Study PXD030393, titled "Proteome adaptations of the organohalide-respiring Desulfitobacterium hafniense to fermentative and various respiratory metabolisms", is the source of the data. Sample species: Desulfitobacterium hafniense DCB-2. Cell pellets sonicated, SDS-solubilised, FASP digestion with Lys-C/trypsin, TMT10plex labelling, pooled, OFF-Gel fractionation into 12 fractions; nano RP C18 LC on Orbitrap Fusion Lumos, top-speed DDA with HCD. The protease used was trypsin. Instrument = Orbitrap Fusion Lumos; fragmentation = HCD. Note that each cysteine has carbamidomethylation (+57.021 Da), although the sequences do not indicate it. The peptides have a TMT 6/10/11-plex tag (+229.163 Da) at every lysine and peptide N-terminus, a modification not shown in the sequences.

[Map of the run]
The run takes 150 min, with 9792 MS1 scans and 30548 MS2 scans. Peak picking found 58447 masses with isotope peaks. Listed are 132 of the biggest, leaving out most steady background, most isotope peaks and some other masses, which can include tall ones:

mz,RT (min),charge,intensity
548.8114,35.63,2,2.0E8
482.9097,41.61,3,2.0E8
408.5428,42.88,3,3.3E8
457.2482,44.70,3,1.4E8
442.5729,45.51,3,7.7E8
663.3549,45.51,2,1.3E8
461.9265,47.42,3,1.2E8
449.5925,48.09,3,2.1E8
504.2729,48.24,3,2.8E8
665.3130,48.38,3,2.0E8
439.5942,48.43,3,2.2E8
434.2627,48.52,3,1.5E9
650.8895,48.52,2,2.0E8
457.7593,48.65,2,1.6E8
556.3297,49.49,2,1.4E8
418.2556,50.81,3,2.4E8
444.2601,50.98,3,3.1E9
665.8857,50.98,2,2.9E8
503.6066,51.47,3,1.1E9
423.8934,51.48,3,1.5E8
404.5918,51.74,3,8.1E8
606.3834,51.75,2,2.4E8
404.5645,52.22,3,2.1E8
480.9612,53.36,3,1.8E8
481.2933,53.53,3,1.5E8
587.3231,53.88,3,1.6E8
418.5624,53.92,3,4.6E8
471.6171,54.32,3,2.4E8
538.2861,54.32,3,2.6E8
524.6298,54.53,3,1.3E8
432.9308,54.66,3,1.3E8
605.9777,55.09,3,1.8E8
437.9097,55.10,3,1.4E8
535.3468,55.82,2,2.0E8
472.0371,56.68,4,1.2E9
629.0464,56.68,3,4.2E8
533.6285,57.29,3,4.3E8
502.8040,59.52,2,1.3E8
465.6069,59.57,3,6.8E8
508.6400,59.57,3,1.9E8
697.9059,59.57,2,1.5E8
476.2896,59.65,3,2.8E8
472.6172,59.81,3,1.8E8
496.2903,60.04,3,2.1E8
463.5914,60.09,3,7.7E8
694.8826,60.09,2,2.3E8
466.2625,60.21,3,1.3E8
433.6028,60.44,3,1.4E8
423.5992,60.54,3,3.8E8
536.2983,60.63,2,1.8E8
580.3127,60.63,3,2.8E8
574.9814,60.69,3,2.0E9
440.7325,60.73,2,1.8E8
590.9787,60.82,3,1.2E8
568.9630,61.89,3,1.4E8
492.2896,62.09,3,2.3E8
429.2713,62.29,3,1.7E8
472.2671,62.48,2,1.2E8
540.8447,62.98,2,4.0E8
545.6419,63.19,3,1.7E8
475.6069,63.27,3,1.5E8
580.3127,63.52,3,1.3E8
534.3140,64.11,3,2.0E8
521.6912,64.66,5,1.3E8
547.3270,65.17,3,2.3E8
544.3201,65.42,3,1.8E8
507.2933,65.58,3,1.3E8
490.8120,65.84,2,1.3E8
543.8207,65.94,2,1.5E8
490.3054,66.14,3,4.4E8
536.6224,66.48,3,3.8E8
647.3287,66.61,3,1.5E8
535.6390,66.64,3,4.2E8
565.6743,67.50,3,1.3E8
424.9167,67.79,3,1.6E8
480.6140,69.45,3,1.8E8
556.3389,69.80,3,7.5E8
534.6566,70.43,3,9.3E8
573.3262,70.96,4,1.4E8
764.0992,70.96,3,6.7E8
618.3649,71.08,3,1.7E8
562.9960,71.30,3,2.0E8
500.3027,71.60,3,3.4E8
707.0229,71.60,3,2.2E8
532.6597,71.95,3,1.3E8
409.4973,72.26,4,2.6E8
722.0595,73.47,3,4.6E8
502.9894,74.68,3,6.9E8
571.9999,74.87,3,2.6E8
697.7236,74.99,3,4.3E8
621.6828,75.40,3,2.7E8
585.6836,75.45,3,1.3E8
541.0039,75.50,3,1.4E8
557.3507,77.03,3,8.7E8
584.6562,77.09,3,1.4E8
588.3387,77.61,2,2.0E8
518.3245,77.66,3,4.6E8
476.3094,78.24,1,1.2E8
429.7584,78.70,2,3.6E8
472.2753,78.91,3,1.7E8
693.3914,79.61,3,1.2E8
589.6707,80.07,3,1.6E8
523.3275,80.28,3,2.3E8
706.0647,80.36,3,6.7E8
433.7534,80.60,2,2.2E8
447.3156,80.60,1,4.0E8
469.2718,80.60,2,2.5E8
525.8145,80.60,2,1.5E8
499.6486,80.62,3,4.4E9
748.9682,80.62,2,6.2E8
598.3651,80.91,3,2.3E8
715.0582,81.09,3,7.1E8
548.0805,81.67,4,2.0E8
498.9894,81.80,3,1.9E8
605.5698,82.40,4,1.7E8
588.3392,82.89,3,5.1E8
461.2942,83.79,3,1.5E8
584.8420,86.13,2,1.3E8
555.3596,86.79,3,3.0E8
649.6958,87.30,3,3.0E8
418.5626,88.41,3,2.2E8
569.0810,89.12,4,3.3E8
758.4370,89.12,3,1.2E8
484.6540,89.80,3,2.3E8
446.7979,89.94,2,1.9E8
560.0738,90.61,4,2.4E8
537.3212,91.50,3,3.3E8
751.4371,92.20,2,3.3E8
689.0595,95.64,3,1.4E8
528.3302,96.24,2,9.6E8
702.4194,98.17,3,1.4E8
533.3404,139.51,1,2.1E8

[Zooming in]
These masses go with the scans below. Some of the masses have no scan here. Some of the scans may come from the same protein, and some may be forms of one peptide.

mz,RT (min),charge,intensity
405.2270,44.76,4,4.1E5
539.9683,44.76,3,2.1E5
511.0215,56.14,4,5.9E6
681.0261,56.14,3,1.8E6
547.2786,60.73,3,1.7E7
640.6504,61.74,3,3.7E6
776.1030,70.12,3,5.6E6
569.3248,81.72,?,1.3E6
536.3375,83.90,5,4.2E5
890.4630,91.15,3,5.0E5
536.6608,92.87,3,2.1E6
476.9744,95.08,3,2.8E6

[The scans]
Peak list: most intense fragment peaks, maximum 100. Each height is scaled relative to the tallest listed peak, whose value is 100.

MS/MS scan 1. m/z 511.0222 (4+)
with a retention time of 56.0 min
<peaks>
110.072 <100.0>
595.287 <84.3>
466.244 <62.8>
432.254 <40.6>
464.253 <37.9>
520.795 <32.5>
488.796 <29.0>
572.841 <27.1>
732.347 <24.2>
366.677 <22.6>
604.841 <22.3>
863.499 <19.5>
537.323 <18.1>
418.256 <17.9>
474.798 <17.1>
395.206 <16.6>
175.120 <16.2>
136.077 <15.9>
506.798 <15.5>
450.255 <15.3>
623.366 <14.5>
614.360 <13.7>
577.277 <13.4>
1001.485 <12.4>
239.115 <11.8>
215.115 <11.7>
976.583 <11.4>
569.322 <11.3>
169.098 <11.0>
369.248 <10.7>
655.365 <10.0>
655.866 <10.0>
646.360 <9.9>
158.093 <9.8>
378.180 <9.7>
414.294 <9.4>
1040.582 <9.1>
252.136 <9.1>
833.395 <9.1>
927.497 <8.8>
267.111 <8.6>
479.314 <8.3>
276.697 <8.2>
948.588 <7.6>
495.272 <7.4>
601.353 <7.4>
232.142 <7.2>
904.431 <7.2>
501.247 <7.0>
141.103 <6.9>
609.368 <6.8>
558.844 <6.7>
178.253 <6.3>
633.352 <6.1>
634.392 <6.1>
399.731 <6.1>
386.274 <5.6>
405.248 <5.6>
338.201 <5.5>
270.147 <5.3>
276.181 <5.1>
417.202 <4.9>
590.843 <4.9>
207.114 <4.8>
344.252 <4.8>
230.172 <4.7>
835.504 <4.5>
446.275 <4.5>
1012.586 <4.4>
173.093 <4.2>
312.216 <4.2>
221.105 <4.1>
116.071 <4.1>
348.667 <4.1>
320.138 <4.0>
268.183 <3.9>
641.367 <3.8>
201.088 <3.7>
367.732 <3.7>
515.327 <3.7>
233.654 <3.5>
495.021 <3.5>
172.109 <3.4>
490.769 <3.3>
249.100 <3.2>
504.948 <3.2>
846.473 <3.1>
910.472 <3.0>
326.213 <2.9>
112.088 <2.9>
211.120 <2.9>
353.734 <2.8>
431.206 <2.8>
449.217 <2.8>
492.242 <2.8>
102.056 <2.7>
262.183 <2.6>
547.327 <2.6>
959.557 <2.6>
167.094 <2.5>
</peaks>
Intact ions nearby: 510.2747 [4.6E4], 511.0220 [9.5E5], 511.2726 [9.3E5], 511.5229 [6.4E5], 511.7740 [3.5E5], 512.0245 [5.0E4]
Peaks accounted for:
- Imm-H, 110.072
- y5, 595.287
- y4, 466.244
- b6++, 464.253
- b7++, 520.795
- y6, 732.347
- y6++, 366.677
- b9++, 604.841
- b6-CH4SO, 863.499
- y3, 395.206
- y1, 175.120
- Imm-Y, 136.077
- y5-H2O, 577.277
- y9, 1001.485
- int. TH, 239.115
- y2-NH3, 215.115
- b7-CH4SO, 976.583
- b8++, 569.322
- int. PA, 169.098
- b10++, 655.365
- b10++ isotope, 655.866
- b10-H2O++, 646.360
- y1-NH3, 158.093
- y3-NH3, 378.180
- b7, 1040.582
- int. PAT-H2O, 252.136
- y7, 833.395
- b6, 927.497
- int. HE, 267.111
- prec-CH4SO++++ isotope, 495.272
- y2, 232.142
- y8, 904.431
- y9++, 501.247
- int. PA-CO, 141.103
- b4-NH3, 634.392
- b5++, 399.731
- b1, 386.274
- int. PAT, 270.147
- y7++, 417.202
- whole tag, 230.172
- a7, 1012.586
- int. AT, 173.093
- int. TH-H2O, 221.105
- int. EA, 201.088
- b2-NH3++, 233.654
- prec-CH4SO++++, 495.021
- int. HE-H2O, 249.100
- b6-NH3, 910.472
- b4++, 326.213
- Imm-R-NH3, 112.088
- int. TH-CO, 211.120
- y4-NH3, 449.217
- y9-H2O++, 492.242
- Imm-E, 102.056
Best hit: RPPAM(+15.99)EIPATHEAYGR (99%)
Source protein: Sigma54 specific transcriptional regulator, Fis family (Dhaf_1900, B8FQQ1)

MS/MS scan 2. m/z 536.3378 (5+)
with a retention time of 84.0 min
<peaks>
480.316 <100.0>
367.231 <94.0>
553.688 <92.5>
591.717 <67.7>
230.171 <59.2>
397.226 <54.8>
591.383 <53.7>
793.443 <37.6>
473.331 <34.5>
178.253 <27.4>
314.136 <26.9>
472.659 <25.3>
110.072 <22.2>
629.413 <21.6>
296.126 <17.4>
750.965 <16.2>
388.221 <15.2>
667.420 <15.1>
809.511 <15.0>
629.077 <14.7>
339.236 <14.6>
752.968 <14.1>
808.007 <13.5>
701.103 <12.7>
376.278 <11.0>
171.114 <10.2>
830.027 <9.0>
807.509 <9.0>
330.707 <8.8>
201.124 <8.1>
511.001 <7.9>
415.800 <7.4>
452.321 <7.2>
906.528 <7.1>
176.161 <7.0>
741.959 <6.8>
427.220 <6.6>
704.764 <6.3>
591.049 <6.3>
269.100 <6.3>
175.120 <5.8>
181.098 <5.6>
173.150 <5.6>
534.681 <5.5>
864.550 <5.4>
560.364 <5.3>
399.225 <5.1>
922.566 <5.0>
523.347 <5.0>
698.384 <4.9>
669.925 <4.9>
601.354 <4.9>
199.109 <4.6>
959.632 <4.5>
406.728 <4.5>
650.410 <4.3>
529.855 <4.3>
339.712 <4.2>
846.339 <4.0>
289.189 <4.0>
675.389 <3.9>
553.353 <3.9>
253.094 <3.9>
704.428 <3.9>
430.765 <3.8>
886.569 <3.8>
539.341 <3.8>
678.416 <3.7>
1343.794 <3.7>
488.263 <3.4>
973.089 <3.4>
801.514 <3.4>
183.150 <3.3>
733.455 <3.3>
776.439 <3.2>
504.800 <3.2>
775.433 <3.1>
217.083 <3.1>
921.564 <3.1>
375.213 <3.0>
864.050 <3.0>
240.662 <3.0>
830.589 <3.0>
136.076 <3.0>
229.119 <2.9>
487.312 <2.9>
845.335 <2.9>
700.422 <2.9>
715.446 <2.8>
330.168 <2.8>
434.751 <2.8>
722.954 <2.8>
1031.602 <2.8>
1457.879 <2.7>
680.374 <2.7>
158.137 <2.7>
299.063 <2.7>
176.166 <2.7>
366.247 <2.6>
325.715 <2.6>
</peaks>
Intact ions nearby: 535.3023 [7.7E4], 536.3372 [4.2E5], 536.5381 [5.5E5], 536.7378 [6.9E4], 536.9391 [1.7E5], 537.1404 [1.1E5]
Peaks accounted for:
- b2, 480.316
- b1, 367.231
- y9+++, 553.688
- y10+++ isotope, 591.717
- whole tag, 230.171
- b5++, 397.226
- y10+++, 591.383
- b5, 793.443
- y2, 473.331
- int. PTD, 314.136
- y6+++, 472.659
- Imm-H, 110.072
- y11+++ isotope, 629.413
- int. PTD-H2O, 296.126
- b5-H2O++, 388.221
- y12+++, 667.420
- y11+++, 629.077
- a1, 339.236
- y13+++, 701.103
- y1, 376.278
- int. LG, 171.114
- y9++, 830.027
- b4-H2O++, 330.707
- int. DI-CO, 201.124
- y7+++, 511.001
- y3++, 415.800
- a2, 452.321
- b6, 906.528
- int. LPTD, 427.220
- int. PT-H2O, 181.098
- y8+++, 534.681
- int. DILG, 399.225
- int. GADK, 601.354
- int. PT, 199.109
- y4, 959.632
- y5++, 529.855
- b4++, 339.712
- b3++, 289.189
- y10++, 886.569
- b4, 678.416
- y8++, 801.514
- y14+++, 733.455
- b5-H2O, 775.433
- int. TD, 217.083
- b2++, 240.662
- y3, 830.589
- int. DI, 229.119
- int. EK, 487.312
- int. TDI, 330.168
Best hit: HLPTDILGADKVEKPK (99%)
Source protein: Sigma54 specific transcriptional regulator, Fis family (Dhaf_1900, B8FQQ1)

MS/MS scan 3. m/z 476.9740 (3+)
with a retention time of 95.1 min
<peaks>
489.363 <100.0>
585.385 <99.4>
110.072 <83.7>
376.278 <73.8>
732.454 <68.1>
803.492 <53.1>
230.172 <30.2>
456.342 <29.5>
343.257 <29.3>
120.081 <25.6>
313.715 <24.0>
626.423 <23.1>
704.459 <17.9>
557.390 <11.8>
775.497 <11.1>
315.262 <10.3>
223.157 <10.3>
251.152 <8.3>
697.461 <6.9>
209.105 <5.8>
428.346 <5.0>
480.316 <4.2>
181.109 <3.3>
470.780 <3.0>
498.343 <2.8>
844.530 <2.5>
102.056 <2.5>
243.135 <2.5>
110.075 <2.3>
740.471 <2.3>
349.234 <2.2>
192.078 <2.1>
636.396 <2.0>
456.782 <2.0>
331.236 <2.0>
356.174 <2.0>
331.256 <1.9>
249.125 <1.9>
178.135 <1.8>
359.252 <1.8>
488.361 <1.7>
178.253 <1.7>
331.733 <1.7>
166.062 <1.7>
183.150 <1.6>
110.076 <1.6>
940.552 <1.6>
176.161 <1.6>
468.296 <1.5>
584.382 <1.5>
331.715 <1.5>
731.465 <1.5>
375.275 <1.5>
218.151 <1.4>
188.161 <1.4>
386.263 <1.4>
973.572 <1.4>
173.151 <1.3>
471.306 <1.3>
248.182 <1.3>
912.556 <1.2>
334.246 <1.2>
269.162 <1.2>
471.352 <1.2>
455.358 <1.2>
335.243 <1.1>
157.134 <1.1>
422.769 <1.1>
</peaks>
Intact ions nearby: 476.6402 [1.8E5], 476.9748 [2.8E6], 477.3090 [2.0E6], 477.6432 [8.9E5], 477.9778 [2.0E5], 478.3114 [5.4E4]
Peaks accounted for:
- y2, 489.363
- b3, 585.385
- Imm-H, 110.072
- y1, 376.278
- b4, 732.454
- b5, 803.492
- whole tag, 230.172
- b2, 456.342
- b1, 343.257
- Imm-F, 120.081
- y3++, 313.715
- y3, 626.423
- a4, 704.459
- a3, 557.390
- a5, 775.497
- a1, 315.262
- int. HL-CO, 223.157
- int. HL, 251.152
- y4, 697.461
- int. AH, 209.105
- a2, 428.346
- int. AH-CO, 181.109
- b6++, 470.780
- y5, 844.530
- Imm-E, 102.056
- int. IE, 243.135
- y4++, 349.234
- int. FAH, 356.174
- y1-NH3, 359.252
- b6, 940.552
- y6, 973.572
- a6, 912.556
- y2-H2O, 471.352
- y5++, 422.769
Best hit: LIEFAHLK (99%)
Source protein: HipA-like C-terminal domain-containing protein (Dhaf_4948, B8G0K5)

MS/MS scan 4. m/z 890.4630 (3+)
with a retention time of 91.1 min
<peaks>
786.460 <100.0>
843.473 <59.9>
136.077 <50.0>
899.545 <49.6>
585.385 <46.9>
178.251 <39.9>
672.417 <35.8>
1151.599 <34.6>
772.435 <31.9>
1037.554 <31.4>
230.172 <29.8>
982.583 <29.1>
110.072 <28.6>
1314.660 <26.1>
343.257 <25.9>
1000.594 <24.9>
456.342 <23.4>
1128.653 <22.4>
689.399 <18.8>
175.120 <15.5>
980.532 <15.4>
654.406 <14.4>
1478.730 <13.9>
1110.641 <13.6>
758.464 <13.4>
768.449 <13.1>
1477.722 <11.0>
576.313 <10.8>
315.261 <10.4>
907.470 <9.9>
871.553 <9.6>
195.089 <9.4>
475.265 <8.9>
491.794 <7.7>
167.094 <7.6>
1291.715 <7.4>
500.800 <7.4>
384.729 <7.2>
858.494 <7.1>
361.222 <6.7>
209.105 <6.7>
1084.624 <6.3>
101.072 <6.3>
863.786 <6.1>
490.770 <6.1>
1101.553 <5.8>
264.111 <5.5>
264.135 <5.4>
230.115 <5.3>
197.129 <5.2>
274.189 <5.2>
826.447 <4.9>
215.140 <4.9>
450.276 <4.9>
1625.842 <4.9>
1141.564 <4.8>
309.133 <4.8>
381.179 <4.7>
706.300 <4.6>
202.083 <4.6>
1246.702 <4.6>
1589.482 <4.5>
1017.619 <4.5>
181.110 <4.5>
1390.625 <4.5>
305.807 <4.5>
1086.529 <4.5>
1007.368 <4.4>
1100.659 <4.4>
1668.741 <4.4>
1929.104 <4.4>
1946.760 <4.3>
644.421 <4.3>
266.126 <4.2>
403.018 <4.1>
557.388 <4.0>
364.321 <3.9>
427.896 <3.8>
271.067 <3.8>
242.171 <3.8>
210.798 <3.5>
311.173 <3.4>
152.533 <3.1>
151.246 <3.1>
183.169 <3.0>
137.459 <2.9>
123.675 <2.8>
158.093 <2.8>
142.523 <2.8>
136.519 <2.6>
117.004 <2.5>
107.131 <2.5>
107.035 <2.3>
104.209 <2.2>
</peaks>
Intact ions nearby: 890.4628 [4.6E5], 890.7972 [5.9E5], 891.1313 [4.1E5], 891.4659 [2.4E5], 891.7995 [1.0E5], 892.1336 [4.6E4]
Peaks accounted for:
- b5, 786.460
- y8-CH4SO, 843.473
- Imm-Y, 136.077
- b6, 899.545
- b3, 585.385
- b4, 672.417
- y11-CH4SO, 1151.599
- y7-CH4SO, 772.435
- y10-CH4SO, 1037.554
- whole tag, 230.172
- b7-H2O, 982.583
- Imm-H, 110.072
- y12-CH4SO, 1314.660
- b1, 343.257
- b7, 1000.594
- b2, 456.342
- b8, 1128.653
- y6, 689.399
- y1, 175.120
- y9-CH4SO, 980.532
- b4-H2O, 654.406
- y13-CH4SO isotope, 1478.730
- b8-H2O, 1110.641
- a5, 758.464
- b5-H2O, 768.449
- y13-CH4SO, 1477.722
- y5, 576.313
- a1, 315.261
- y8, 907.470
- a6, 871.553
- int. GH, 195.089
- y4, 475.265
- int. GH-CO, 167.094
- b9, 1291.715
- y3, 361.222
- int. HA, 209.105
- Imm-Q, 101.072
- y10, 1101.553
- int. TQ, 230.115
- int. LT-H2O, 197.129
- y2, 274.189
- int. LT, 215.140
- b12, 1625.842
- int. NGH, 309.133
- int. SN, 202.083
- int. HA-CO, 181.110
- a8, 1100.659
- a4, 644.421
- int. GHA, 266.126
- a3, 557.388
- y1-NH3, 158.093
Best hit: ILESNLTQYYNGHAM(+15.99)LTNSVR (99%)
Source protein: Outer membrane efflux protein (Dhaf_4480, B8FWI3)

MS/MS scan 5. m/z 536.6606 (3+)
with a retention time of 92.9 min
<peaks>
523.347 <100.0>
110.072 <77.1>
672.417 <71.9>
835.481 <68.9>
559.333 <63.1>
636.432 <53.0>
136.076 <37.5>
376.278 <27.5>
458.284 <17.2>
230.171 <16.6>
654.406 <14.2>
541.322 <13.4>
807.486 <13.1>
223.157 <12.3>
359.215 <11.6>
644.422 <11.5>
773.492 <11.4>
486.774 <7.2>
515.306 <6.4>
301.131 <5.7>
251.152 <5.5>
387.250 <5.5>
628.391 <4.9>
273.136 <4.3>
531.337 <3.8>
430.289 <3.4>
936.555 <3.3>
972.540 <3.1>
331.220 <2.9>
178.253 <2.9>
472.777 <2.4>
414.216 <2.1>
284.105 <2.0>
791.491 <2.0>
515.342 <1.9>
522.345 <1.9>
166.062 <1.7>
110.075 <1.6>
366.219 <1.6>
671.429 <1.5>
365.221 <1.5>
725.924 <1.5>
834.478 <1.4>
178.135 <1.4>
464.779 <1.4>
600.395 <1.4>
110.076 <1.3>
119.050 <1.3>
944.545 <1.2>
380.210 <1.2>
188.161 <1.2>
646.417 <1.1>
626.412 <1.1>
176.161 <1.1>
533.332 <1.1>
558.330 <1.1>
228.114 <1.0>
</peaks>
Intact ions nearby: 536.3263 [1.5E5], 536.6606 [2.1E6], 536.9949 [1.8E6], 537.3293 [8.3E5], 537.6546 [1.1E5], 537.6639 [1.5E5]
Peaks accounted for:
- y2, 523.347
- Imm-H, 110.072
- b4, 672.417
- b5, 835.481
- b3, 559.333
- y3, 636.432
- Imm-Y, 136.076
- y1, 376.278
- b2, 458.284
- whole tag, 230.171
- b4-H2O, 654.406
- b3-H2O, 541.322
- a5, 807.486
- int. HI-CO, 223.157
- b1, 359.215
- a4, 644.422
- y4, 773.492
- b6++, 486.774
- int. YH, 301.131
- int. HI, 251.152
- y4++, 387.250
- int. YH-CO, 273.136
- a3, 531.337
- a2, 430.289
- y5, 936.555
- b6, 972.540
- a1, 331.220
- int. IYH, 414.216
- a6, 944.545
Best hit: EVTIYHIFK (99%)
Source protein: Transcriptional regulator, Crp/Fnr family (Dhaf_1507, B8FP34)

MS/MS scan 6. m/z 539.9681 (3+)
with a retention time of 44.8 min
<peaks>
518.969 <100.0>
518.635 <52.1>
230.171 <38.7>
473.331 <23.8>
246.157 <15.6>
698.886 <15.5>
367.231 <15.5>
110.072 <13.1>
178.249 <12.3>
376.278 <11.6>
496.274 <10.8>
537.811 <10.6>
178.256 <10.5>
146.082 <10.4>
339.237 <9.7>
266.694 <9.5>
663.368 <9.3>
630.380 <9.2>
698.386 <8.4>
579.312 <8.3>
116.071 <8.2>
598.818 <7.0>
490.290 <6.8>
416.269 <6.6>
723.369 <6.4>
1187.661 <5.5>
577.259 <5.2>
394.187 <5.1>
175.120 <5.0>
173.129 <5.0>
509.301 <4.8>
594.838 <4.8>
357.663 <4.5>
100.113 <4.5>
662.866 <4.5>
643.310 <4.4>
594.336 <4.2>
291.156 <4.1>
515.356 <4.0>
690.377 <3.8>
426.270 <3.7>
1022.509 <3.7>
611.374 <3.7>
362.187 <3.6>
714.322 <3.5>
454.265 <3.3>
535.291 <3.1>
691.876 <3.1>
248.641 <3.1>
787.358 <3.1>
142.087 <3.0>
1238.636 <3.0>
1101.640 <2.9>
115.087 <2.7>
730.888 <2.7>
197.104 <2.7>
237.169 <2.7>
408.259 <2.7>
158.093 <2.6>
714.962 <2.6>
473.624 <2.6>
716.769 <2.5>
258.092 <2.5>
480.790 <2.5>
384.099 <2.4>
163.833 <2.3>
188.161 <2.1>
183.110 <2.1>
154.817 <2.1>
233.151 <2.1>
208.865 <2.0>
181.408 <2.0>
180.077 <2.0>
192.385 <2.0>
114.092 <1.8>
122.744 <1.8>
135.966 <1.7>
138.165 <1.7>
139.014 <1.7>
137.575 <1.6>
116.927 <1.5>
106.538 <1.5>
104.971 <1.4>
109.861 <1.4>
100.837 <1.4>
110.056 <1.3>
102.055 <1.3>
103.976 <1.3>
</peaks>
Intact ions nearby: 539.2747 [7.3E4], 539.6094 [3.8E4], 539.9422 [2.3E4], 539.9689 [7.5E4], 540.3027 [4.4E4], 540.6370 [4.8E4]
Peaks accounted for:
- prec-CH4SO+++, 518.635
- whole tag, 230.171
- b1, 367.231
- Imm-H, 110.072
- y1, 376.278
- a1, 339.237
- y2++, 266.694
- y3-NH3, 630.380
- y5++, 416.269
- b5-CH4SO, 723.369
- y9-CH4SO, 1187.661
- b5++, 394.187
- y7++, 509.301
- y2-NH3, 515.356
- a2, 426.270
- b2, 454.265
- b5, 787.358
- y6++, 480.790
- Imm-E, 102.055
Best hit: HSM(+15.99)GEALDRK (99%)
Source protein: Outer membrane efflux protein (Dhaf_4480, B8FWI3)

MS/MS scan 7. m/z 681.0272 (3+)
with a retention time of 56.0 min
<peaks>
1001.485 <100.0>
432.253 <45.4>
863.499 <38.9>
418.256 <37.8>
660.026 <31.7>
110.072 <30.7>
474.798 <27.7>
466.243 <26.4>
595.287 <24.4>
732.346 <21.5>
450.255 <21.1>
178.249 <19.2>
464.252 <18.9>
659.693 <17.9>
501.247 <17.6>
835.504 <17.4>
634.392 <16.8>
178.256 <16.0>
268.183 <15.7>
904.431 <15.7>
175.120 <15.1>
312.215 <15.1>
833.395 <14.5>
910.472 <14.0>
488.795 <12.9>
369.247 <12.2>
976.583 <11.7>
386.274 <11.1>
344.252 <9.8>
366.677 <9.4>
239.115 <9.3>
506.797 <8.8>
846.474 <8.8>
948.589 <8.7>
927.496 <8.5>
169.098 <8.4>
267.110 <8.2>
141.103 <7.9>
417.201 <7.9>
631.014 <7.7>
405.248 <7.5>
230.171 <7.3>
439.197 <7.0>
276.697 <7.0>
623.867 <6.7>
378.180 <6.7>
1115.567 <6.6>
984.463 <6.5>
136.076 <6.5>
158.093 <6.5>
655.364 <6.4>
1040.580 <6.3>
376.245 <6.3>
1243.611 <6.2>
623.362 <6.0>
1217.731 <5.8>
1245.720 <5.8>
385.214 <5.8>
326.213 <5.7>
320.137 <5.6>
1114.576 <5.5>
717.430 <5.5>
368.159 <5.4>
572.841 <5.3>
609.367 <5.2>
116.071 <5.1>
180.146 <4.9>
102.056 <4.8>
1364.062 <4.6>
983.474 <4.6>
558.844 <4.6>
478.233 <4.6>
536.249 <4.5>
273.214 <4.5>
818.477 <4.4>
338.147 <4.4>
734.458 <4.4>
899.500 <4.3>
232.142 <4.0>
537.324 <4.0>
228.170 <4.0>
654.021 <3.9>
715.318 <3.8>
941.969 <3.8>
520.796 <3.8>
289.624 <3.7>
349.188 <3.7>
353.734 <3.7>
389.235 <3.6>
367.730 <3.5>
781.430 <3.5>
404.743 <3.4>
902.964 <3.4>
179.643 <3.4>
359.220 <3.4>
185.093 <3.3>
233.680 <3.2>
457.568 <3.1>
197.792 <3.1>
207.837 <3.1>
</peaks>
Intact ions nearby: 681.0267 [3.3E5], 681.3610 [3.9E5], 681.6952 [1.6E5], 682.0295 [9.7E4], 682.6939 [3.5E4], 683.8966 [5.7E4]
The same neutral mass as scan 1, at another charge and at about the same time. Recurring here: that scan's y5, y6, y6++, y7, y7++, y8, y9 and y9++.
Peaks accounted for:
- y9, 1001.485
- b6-CH4SO, 863.499
- prec-CH4SO+++ isotope, 660.026
- Imm-H, 110.072
- y4, 466.243
- y5, 595.287
- y6, 732.346
- b6++, 464.252
- prec-CH4SO+++, 659.693
- y9++, 501.247
- b4-NH3, 634.392
- y8, 904.431
- y1, 175.120
- y7, 833.395
- b6-NH3, 910.472
- b7-CH4SO, 976.583
- b1, 386.274
- y6++, 366.677
- int. TH, 239.115
- b6, 927.496
- int. PA, 169.098
- int. HE, 267.110
- int. PA-CO, 141.103
- y7++, 417.201
- whole tag, 230.171
- int. ATHE, 439.197
- y3-NH3, 378.180
- y9-NH3, 984.463
- Imm-Y, 136.076
- y1-NH3, 158.093
- b10++, 655.364
- b7, 1040.580
- y11, 1243.611
- b10-CH4SO, 1245.720
- b4++, 326.213
- int. HEA-H2O, 320.137
- y10, 1114.576
- int. THE, 368.159
- Imm-E, 102.056
- y9-H2O, 983.474
- int. PATHE, 536.249
- int. HEA, 338.147
- b5-CH4SO, 734.458
- a6, 899.500
- y2, 232.142
- y6-NH3, 715.318
- b7++, 520.796
- b5-NH3, 781.430
Best hit: RPPAM(+15.99)EIPATHEAYGR (99%)
Source protein: Sigma54 specific transcriptional regulator, Fis family (Dhaf_1900, B8FQQ1)

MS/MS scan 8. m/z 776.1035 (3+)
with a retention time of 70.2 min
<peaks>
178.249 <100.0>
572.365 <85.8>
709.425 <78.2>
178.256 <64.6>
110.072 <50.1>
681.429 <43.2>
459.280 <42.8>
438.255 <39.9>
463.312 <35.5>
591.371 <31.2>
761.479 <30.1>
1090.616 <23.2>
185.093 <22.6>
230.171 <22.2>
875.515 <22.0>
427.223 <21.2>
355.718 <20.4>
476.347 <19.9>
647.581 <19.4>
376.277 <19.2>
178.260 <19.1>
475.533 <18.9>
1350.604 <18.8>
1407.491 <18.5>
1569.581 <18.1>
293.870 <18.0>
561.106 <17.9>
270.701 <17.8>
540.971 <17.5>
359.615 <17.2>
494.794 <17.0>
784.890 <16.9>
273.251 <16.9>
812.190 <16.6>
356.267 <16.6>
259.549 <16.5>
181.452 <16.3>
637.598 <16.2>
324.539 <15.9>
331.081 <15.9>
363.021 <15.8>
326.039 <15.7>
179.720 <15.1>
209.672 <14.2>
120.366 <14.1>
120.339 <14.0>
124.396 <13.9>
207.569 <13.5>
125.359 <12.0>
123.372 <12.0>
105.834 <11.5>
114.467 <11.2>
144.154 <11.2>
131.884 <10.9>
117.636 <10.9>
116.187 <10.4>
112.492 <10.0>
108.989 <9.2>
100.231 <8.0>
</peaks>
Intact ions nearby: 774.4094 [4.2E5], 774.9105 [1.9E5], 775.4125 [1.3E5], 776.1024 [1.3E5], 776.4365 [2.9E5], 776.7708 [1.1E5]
Peaks accounted for:
- b3, 572.365
- b4, 709.425
- Imm-H, 110.072
- a4, 681.429
- b2, 459.280
- b6-H2O++, 438.255
- y2, 463.312
- y3, 591.371
- y5, 761.479
- y8, 1090.616
- whole tag, 230.171
- y6, 875.515
- int. PSLE, 427.223
- y1, 376.277
- b7-H2O++, 494.794
Best hit: QTLHPSLETSQNGLQSK (99%)
Source protein: Transcriptional regulator, GntR family with aminotransferase domain (Dhaf_1076, B8FZR2)

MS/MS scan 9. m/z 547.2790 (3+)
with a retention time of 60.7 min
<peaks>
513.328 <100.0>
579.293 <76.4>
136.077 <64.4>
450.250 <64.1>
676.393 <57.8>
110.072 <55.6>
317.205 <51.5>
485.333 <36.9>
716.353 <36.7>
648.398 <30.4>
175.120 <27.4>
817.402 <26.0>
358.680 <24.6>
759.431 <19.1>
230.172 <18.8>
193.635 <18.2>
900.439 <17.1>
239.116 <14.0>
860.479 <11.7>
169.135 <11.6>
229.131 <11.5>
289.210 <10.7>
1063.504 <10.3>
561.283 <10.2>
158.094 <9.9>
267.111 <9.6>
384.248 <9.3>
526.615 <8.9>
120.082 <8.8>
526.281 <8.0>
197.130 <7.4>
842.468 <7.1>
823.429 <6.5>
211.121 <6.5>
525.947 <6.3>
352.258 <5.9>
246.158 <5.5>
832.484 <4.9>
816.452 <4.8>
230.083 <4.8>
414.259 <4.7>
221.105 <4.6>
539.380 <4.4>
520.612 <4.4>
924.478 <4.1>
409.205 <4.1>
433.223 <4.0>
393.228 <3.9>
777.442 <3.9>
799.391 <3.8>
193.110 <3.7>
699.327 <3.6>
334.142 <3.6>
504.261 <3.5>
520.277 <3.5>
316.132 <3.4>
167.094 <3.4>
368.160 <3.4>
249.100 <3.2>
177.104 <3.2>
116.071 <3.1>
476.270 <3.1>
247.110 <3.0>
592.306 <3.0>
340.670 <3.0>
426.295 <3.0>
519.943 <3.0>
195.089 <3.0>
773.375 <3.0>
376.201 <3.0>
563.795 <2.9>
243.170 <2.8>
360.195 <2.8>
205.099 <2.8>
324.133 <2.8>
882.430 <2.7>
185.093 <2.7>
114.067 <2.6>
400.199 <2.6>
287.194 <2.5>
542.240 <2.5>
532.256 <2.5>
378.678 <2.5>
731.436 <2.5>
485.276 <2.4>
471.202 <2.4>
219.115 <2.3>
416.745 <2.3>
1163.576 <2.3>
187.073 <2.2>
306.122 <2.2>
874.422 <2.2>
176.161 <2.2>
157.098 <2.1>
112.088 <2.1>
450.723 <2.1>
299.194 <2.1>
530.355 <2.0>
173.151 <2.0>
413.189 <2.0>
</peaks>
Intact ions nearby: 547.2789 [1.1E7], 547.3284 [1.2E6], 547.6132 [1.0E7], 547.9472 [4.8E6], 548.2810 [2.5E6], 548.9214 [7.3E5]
Peaks accounted for:
- b3, 513.328
- y5, 579.293
- Imm-Y, 136.077
- y4, 450.250
- b4, 676.393
- Imm-H, 110.072
- b1, 317.205
- a3, 485.333
- y6, 716.353
- a4, 648.398
- y1, 175.120
- y7, 817.402
- y6++, 358.680
- b5-CH4SO, 759.431
- whole tag, 230.172
- y8-CH4SO, 900.439
- int. TH, 239.116
- b6-CH4SO, 860.479
- int. PV-CO, 169.135
- y2-NH3, 229.131
- a1, 289.210
- y9-CH4SO, 1063.504
- y5-H2O, 561.283
- y1-NH3, 158.094
- int. HE, 267.111
- prec-CH4SO+++ 2nd isotope, 526.615
- Imm-F, 120.082
- prec-CH4SO+++ isotope, 526.281
- int. PV, 197.130
- b5, 823.429
- int. TH-CO, 211.121
- prec-CH4SO+++, 525.947
- y2, 246.158
- b2, 414.259
- int. TH-H2O, 221.105
- b6, 924.478
- y7++, 409.205
- y4-NH3, 433.223
- y3, 393.228
- y7-H2O, 799.391
- y6-NH3, 699.327
- int. EGF, 334.142
- int. EGF-H2O, 316.132
- int. THE, 368.160
- int. HE-H2O, 249.100
- int. GF-CO, 177.104
- y3-NH3, 376.201
- int. PVY, 360.195
- int. GF, 205.099
- int. HEG, 324.133
- y7-H2O++, 400.199
- int. HEGF, 471.202
- int. FA, 219.115
- int. EG, 187.073
- int. HEG-H2O, 306.122
- Imm-R-NH3, 112.088
Best hit: SPVYM(+15.99)THEGFAR (99%)
Source protein: Transcriptional regulator, Crp/Fnr family (Dhaf_1507, B8FP34)

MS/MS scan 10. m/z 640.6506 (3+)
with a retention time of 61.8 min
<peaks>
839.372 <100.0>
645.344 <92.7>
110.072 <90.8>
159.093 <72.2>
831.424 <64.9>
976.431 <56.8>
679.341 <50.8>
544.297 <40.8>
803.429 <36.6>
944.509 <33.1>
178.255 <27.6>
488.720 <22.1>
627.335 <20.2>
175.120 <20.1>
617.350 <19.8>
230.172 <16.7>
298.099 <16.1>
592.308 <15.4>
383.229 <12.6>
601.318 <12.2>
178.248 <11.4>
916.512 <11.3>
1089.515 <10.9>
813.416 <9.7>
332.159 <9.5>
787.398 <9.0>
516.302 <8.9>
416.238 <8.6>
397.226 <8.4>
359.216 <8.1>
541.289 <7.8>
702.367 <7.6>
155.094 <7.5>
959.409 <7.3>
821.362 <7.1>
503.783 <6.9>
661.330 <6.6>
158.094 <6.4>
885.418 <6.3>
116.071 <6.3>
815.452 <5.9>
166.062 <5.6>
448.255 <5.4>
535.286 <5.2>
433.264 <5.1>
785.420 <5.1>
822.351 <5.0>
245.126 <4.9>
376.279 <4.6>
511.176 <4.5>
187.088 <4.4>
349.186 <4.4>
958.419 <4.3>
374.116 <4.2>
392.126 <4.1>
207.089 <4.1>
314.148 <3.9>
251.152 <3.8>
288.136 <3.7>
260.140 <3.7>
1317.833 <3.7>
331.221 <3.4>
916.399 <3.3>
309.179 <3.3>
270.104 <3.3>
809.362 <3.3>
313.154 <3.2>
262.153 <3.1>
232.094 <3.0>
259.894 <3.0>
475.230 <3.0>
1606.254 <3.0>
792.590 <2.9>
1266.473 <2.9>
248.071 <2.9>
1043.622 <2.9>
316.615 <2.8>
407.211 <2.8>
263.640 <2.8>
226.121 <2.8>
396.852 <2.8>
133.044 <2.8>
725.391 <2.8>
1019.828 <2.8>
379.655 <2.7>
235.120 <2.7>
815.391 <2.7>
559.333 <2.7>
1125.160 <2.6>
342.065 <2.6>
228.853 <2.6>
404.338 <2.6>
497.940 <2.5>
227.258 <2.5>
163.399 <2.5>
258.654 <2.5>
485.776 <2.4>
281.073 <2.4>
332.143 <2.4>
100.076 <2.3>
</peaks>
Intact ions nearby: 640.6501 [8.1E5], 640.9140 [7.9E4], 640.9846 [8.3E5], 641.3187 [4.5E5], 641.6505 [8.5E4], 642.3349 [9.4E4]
Peaks accounted for:
- y8, 839.372
- b4, 645.344
- Imm-H, 110.072
- Imm-W, 159.093
- b5, 831.424
- y9, 976.431
- y7, 679.341
- b3, 544.297
- a5, 803.429
- b6, 944.509
- y9++, 488.720
- b4-H2O, 627.335
- y1, 175.120
- a4, 617.350
- whole tag, 230.172
- int. HC, 298.099
- y6, 592.308
- a6, 916.512
- y10, 1089.515
- b5-H2O, 813.416
- y3-NH3, 332.159
- a3, 516.302
- b2, 416.238
- b1, 359.216
- b7++, 541.289
- y9-NH3, 959.409
- y8-H2O, 821.362
- y7-H2O, 661.330
- y1-NH3, 158.094
- y4, 448.255
- y5, 535.286
- y8-NH3, 822.351
- y2-NH3, 245.126
- y3, 349.186
- y9-H2O, 958.419
- int. CSGS, 392.126
- int. IH, 251.152
- int. TW, 288.136
- int. TW-CO, 260.140
- a1, 331.221
- int. HC-CO, 270.104
- y2, 262.153
- int. SGS, 232.094
- int. CS, 248.071
- Imm-C(cam), 133.044
Best hit: EGQTWIHCSGSVSSR (99%)
Source protein: NAD-dependent glycerol-3-phosphate dehydrogenase domain protein (Dhaf_0154, B8FZD9)

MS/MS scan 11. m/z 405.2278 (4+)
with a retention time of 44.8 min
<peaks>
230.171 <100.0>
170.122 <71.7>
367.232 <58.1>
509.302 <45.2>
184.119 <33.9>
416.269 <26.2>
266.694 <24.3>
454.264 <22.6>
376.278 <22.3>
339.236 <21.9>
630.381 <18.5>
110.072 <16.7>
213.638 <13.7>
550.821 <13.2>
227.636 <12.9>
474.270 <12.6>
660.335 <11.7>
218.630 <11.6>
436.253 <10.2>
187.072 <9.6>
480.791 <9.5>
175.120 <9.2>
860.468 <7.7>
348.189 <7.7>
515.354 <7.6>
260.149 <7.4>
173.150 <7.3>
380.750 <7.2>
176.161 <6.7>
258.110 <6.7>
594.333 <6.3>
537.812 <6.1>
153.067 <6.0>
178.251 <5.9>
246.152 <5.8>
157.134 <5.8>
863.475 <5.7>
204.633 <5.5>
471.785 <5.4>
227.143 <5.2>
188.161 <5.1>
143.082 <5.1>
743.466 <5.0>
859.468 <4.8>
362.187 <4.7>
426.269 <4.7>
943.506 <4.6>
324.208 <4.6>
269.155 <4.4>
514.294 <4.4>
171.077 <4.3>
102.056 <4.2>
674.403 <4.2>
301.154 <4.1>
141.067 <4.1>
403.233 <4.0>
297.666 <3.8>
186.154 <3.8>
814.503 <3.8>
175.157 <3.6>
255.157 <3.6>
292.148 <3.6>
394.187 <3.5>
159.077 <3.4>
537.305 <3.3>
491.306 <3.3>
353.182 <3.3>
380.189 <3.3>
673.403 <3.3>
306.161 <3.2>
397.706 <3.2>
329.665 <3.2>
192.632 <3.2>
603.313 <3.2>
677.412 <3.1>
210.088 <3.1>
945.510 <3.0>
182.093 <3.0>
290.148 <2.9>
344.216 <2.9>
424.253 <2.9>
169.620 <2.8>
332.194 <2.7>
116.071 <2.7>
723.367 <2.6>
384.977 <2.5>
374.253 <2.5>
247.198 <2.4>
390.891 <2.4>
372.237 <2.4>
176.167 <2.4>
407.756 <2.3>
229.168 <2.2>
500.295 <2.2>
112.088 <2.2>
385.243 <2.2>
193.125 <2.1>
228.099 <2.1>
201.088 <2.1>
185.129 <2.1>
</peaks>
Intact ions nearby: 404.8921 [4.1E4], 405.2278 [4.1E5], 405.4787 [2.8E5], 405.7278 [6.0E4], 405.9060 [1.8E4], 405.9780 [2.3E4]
Same neutral mass as scan 6, at another charge and at about the same time. Shared peaks include that scan's b1, b2, b5++, y1, y2++, y5++, y6++ and y7++.
Peaks accounted for:
- whole tag, 230.171
- b1, 367.232
- y7++, 509.302
- b1++, 184.119
- y5++, 416.269
- y2++, 266.694
- b2, 454.264
- y1, 376.278
- a1, 339.236
- y3-NH3, 630.381
- Imm-H, 110.072
- b2++, 227.636
- b2-H2O++, 218.630
- b2-H2O, 436.253
- int. GE, 187.072
- y6++, 480.791
- y2-NH3, 515.354
- y4++, 380.750
- int. GEA, 258.110
- int. AL-CO, 157.134
- y6-H2O++, 471.785
- y4-NH3, 743.466
- a2, 426.269
- y3++, 324.208
- Imm-E, 102.056
- b3++, 301.154
- y5-NH3, 814.503
- y7++++, 255.157
- b3-H2O++, 292.148
- b5++, 394.187
- int. GE-CO, 159.077
- b3-CH4SO, 537.305
- b4++, 329.665
- b5-CH4SO, 723.367
- y4-NH3++, 372.237
- y5-NH3++, 407.756
- y7-H2O++, 500.295
- Imm-R-NH3, 112.088
- int. EA, 201.088
- int. AL, 185.129
Best hit: HSM(+15.99)GEALDRK (99%)
Source protein: Outer membrane efflux protein (Dhaf_4480, B8FWI3)

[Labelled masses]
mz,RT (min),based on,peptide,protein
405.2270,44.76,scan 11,HSM(+15.99)GEALDRK,Outer membrane efflux protein (B8FWI3)
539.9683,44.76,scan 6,HSM(+15.99)GEALDRK,Outer membrane efflux protein (B8FWI3)
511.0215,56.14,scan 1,RPPAM(+15.99)EIPATHEAYGR,"Sigma54 specific transcriptional regulator, Fis family (B8FQQ1)"
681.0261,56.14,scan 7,RPPAM(+15.99)EIPATHEAYGR,"Sigma54 specific transcriptional regulator, Fis family (B8FQQ1)"
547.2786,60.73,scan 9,SPVYM(+15.99)THEGFAR,"Transcriptional regulator, Crp/Fnr family (B8FP34)"
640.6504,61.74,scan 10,EGQTWIHCSGSVSSR,NAD-dependent glycerol-3-phosphate dehydrogenase domain protein (B8FZD9)
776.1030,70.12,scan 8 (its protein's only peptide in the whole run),QTLHPSLETSQNGLQSK,"Transcriptional regulator, GntR family with aminotransferase domain (B8FZR2) (rests on one peptide)"
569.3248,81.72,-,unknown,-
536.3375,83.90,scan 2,HLPTDILGADKVEKPK,"Sigma54 specific transcriptional regulator, Fis family (B8FQQ1)"
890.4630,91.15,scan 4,ILESNLTQYYNGHAM(+15.99)LTNSVR,Outer membrane efflux protein (B8FWI3)
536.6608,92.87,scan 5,EVTIYHIFK,"Transcriptional regulator, Crp/Fnr family (B8FP34)"
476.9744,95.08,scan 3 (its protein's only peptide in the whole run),LIEFAHLK,HipA-like C-terminal domain-containing protein (B8G0K5) (rests on one peptide)

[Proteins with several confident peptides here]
- Scans 1, 2 and 7: 2 peptides of Sigma54 specific transcriptional regulator, Fis family (Dhaf_1900, B8FQQ1). These scans cover residues 640-671 of its 717 residues.
- Scans 4, 6 and 11: 2 peptides of Outer membrane efflux protein (Dhaf_4480, B8FWI3). These scans cover residues 94-114 and 192-201 of its 372 residues.
- Scans 5 and 9: 2 peptides of Transcriptional regulator, Crp/Fnr family (Dhaf_1507, B8FP34). These scans cover residues 74-82 and 174-185 of its 227 residues.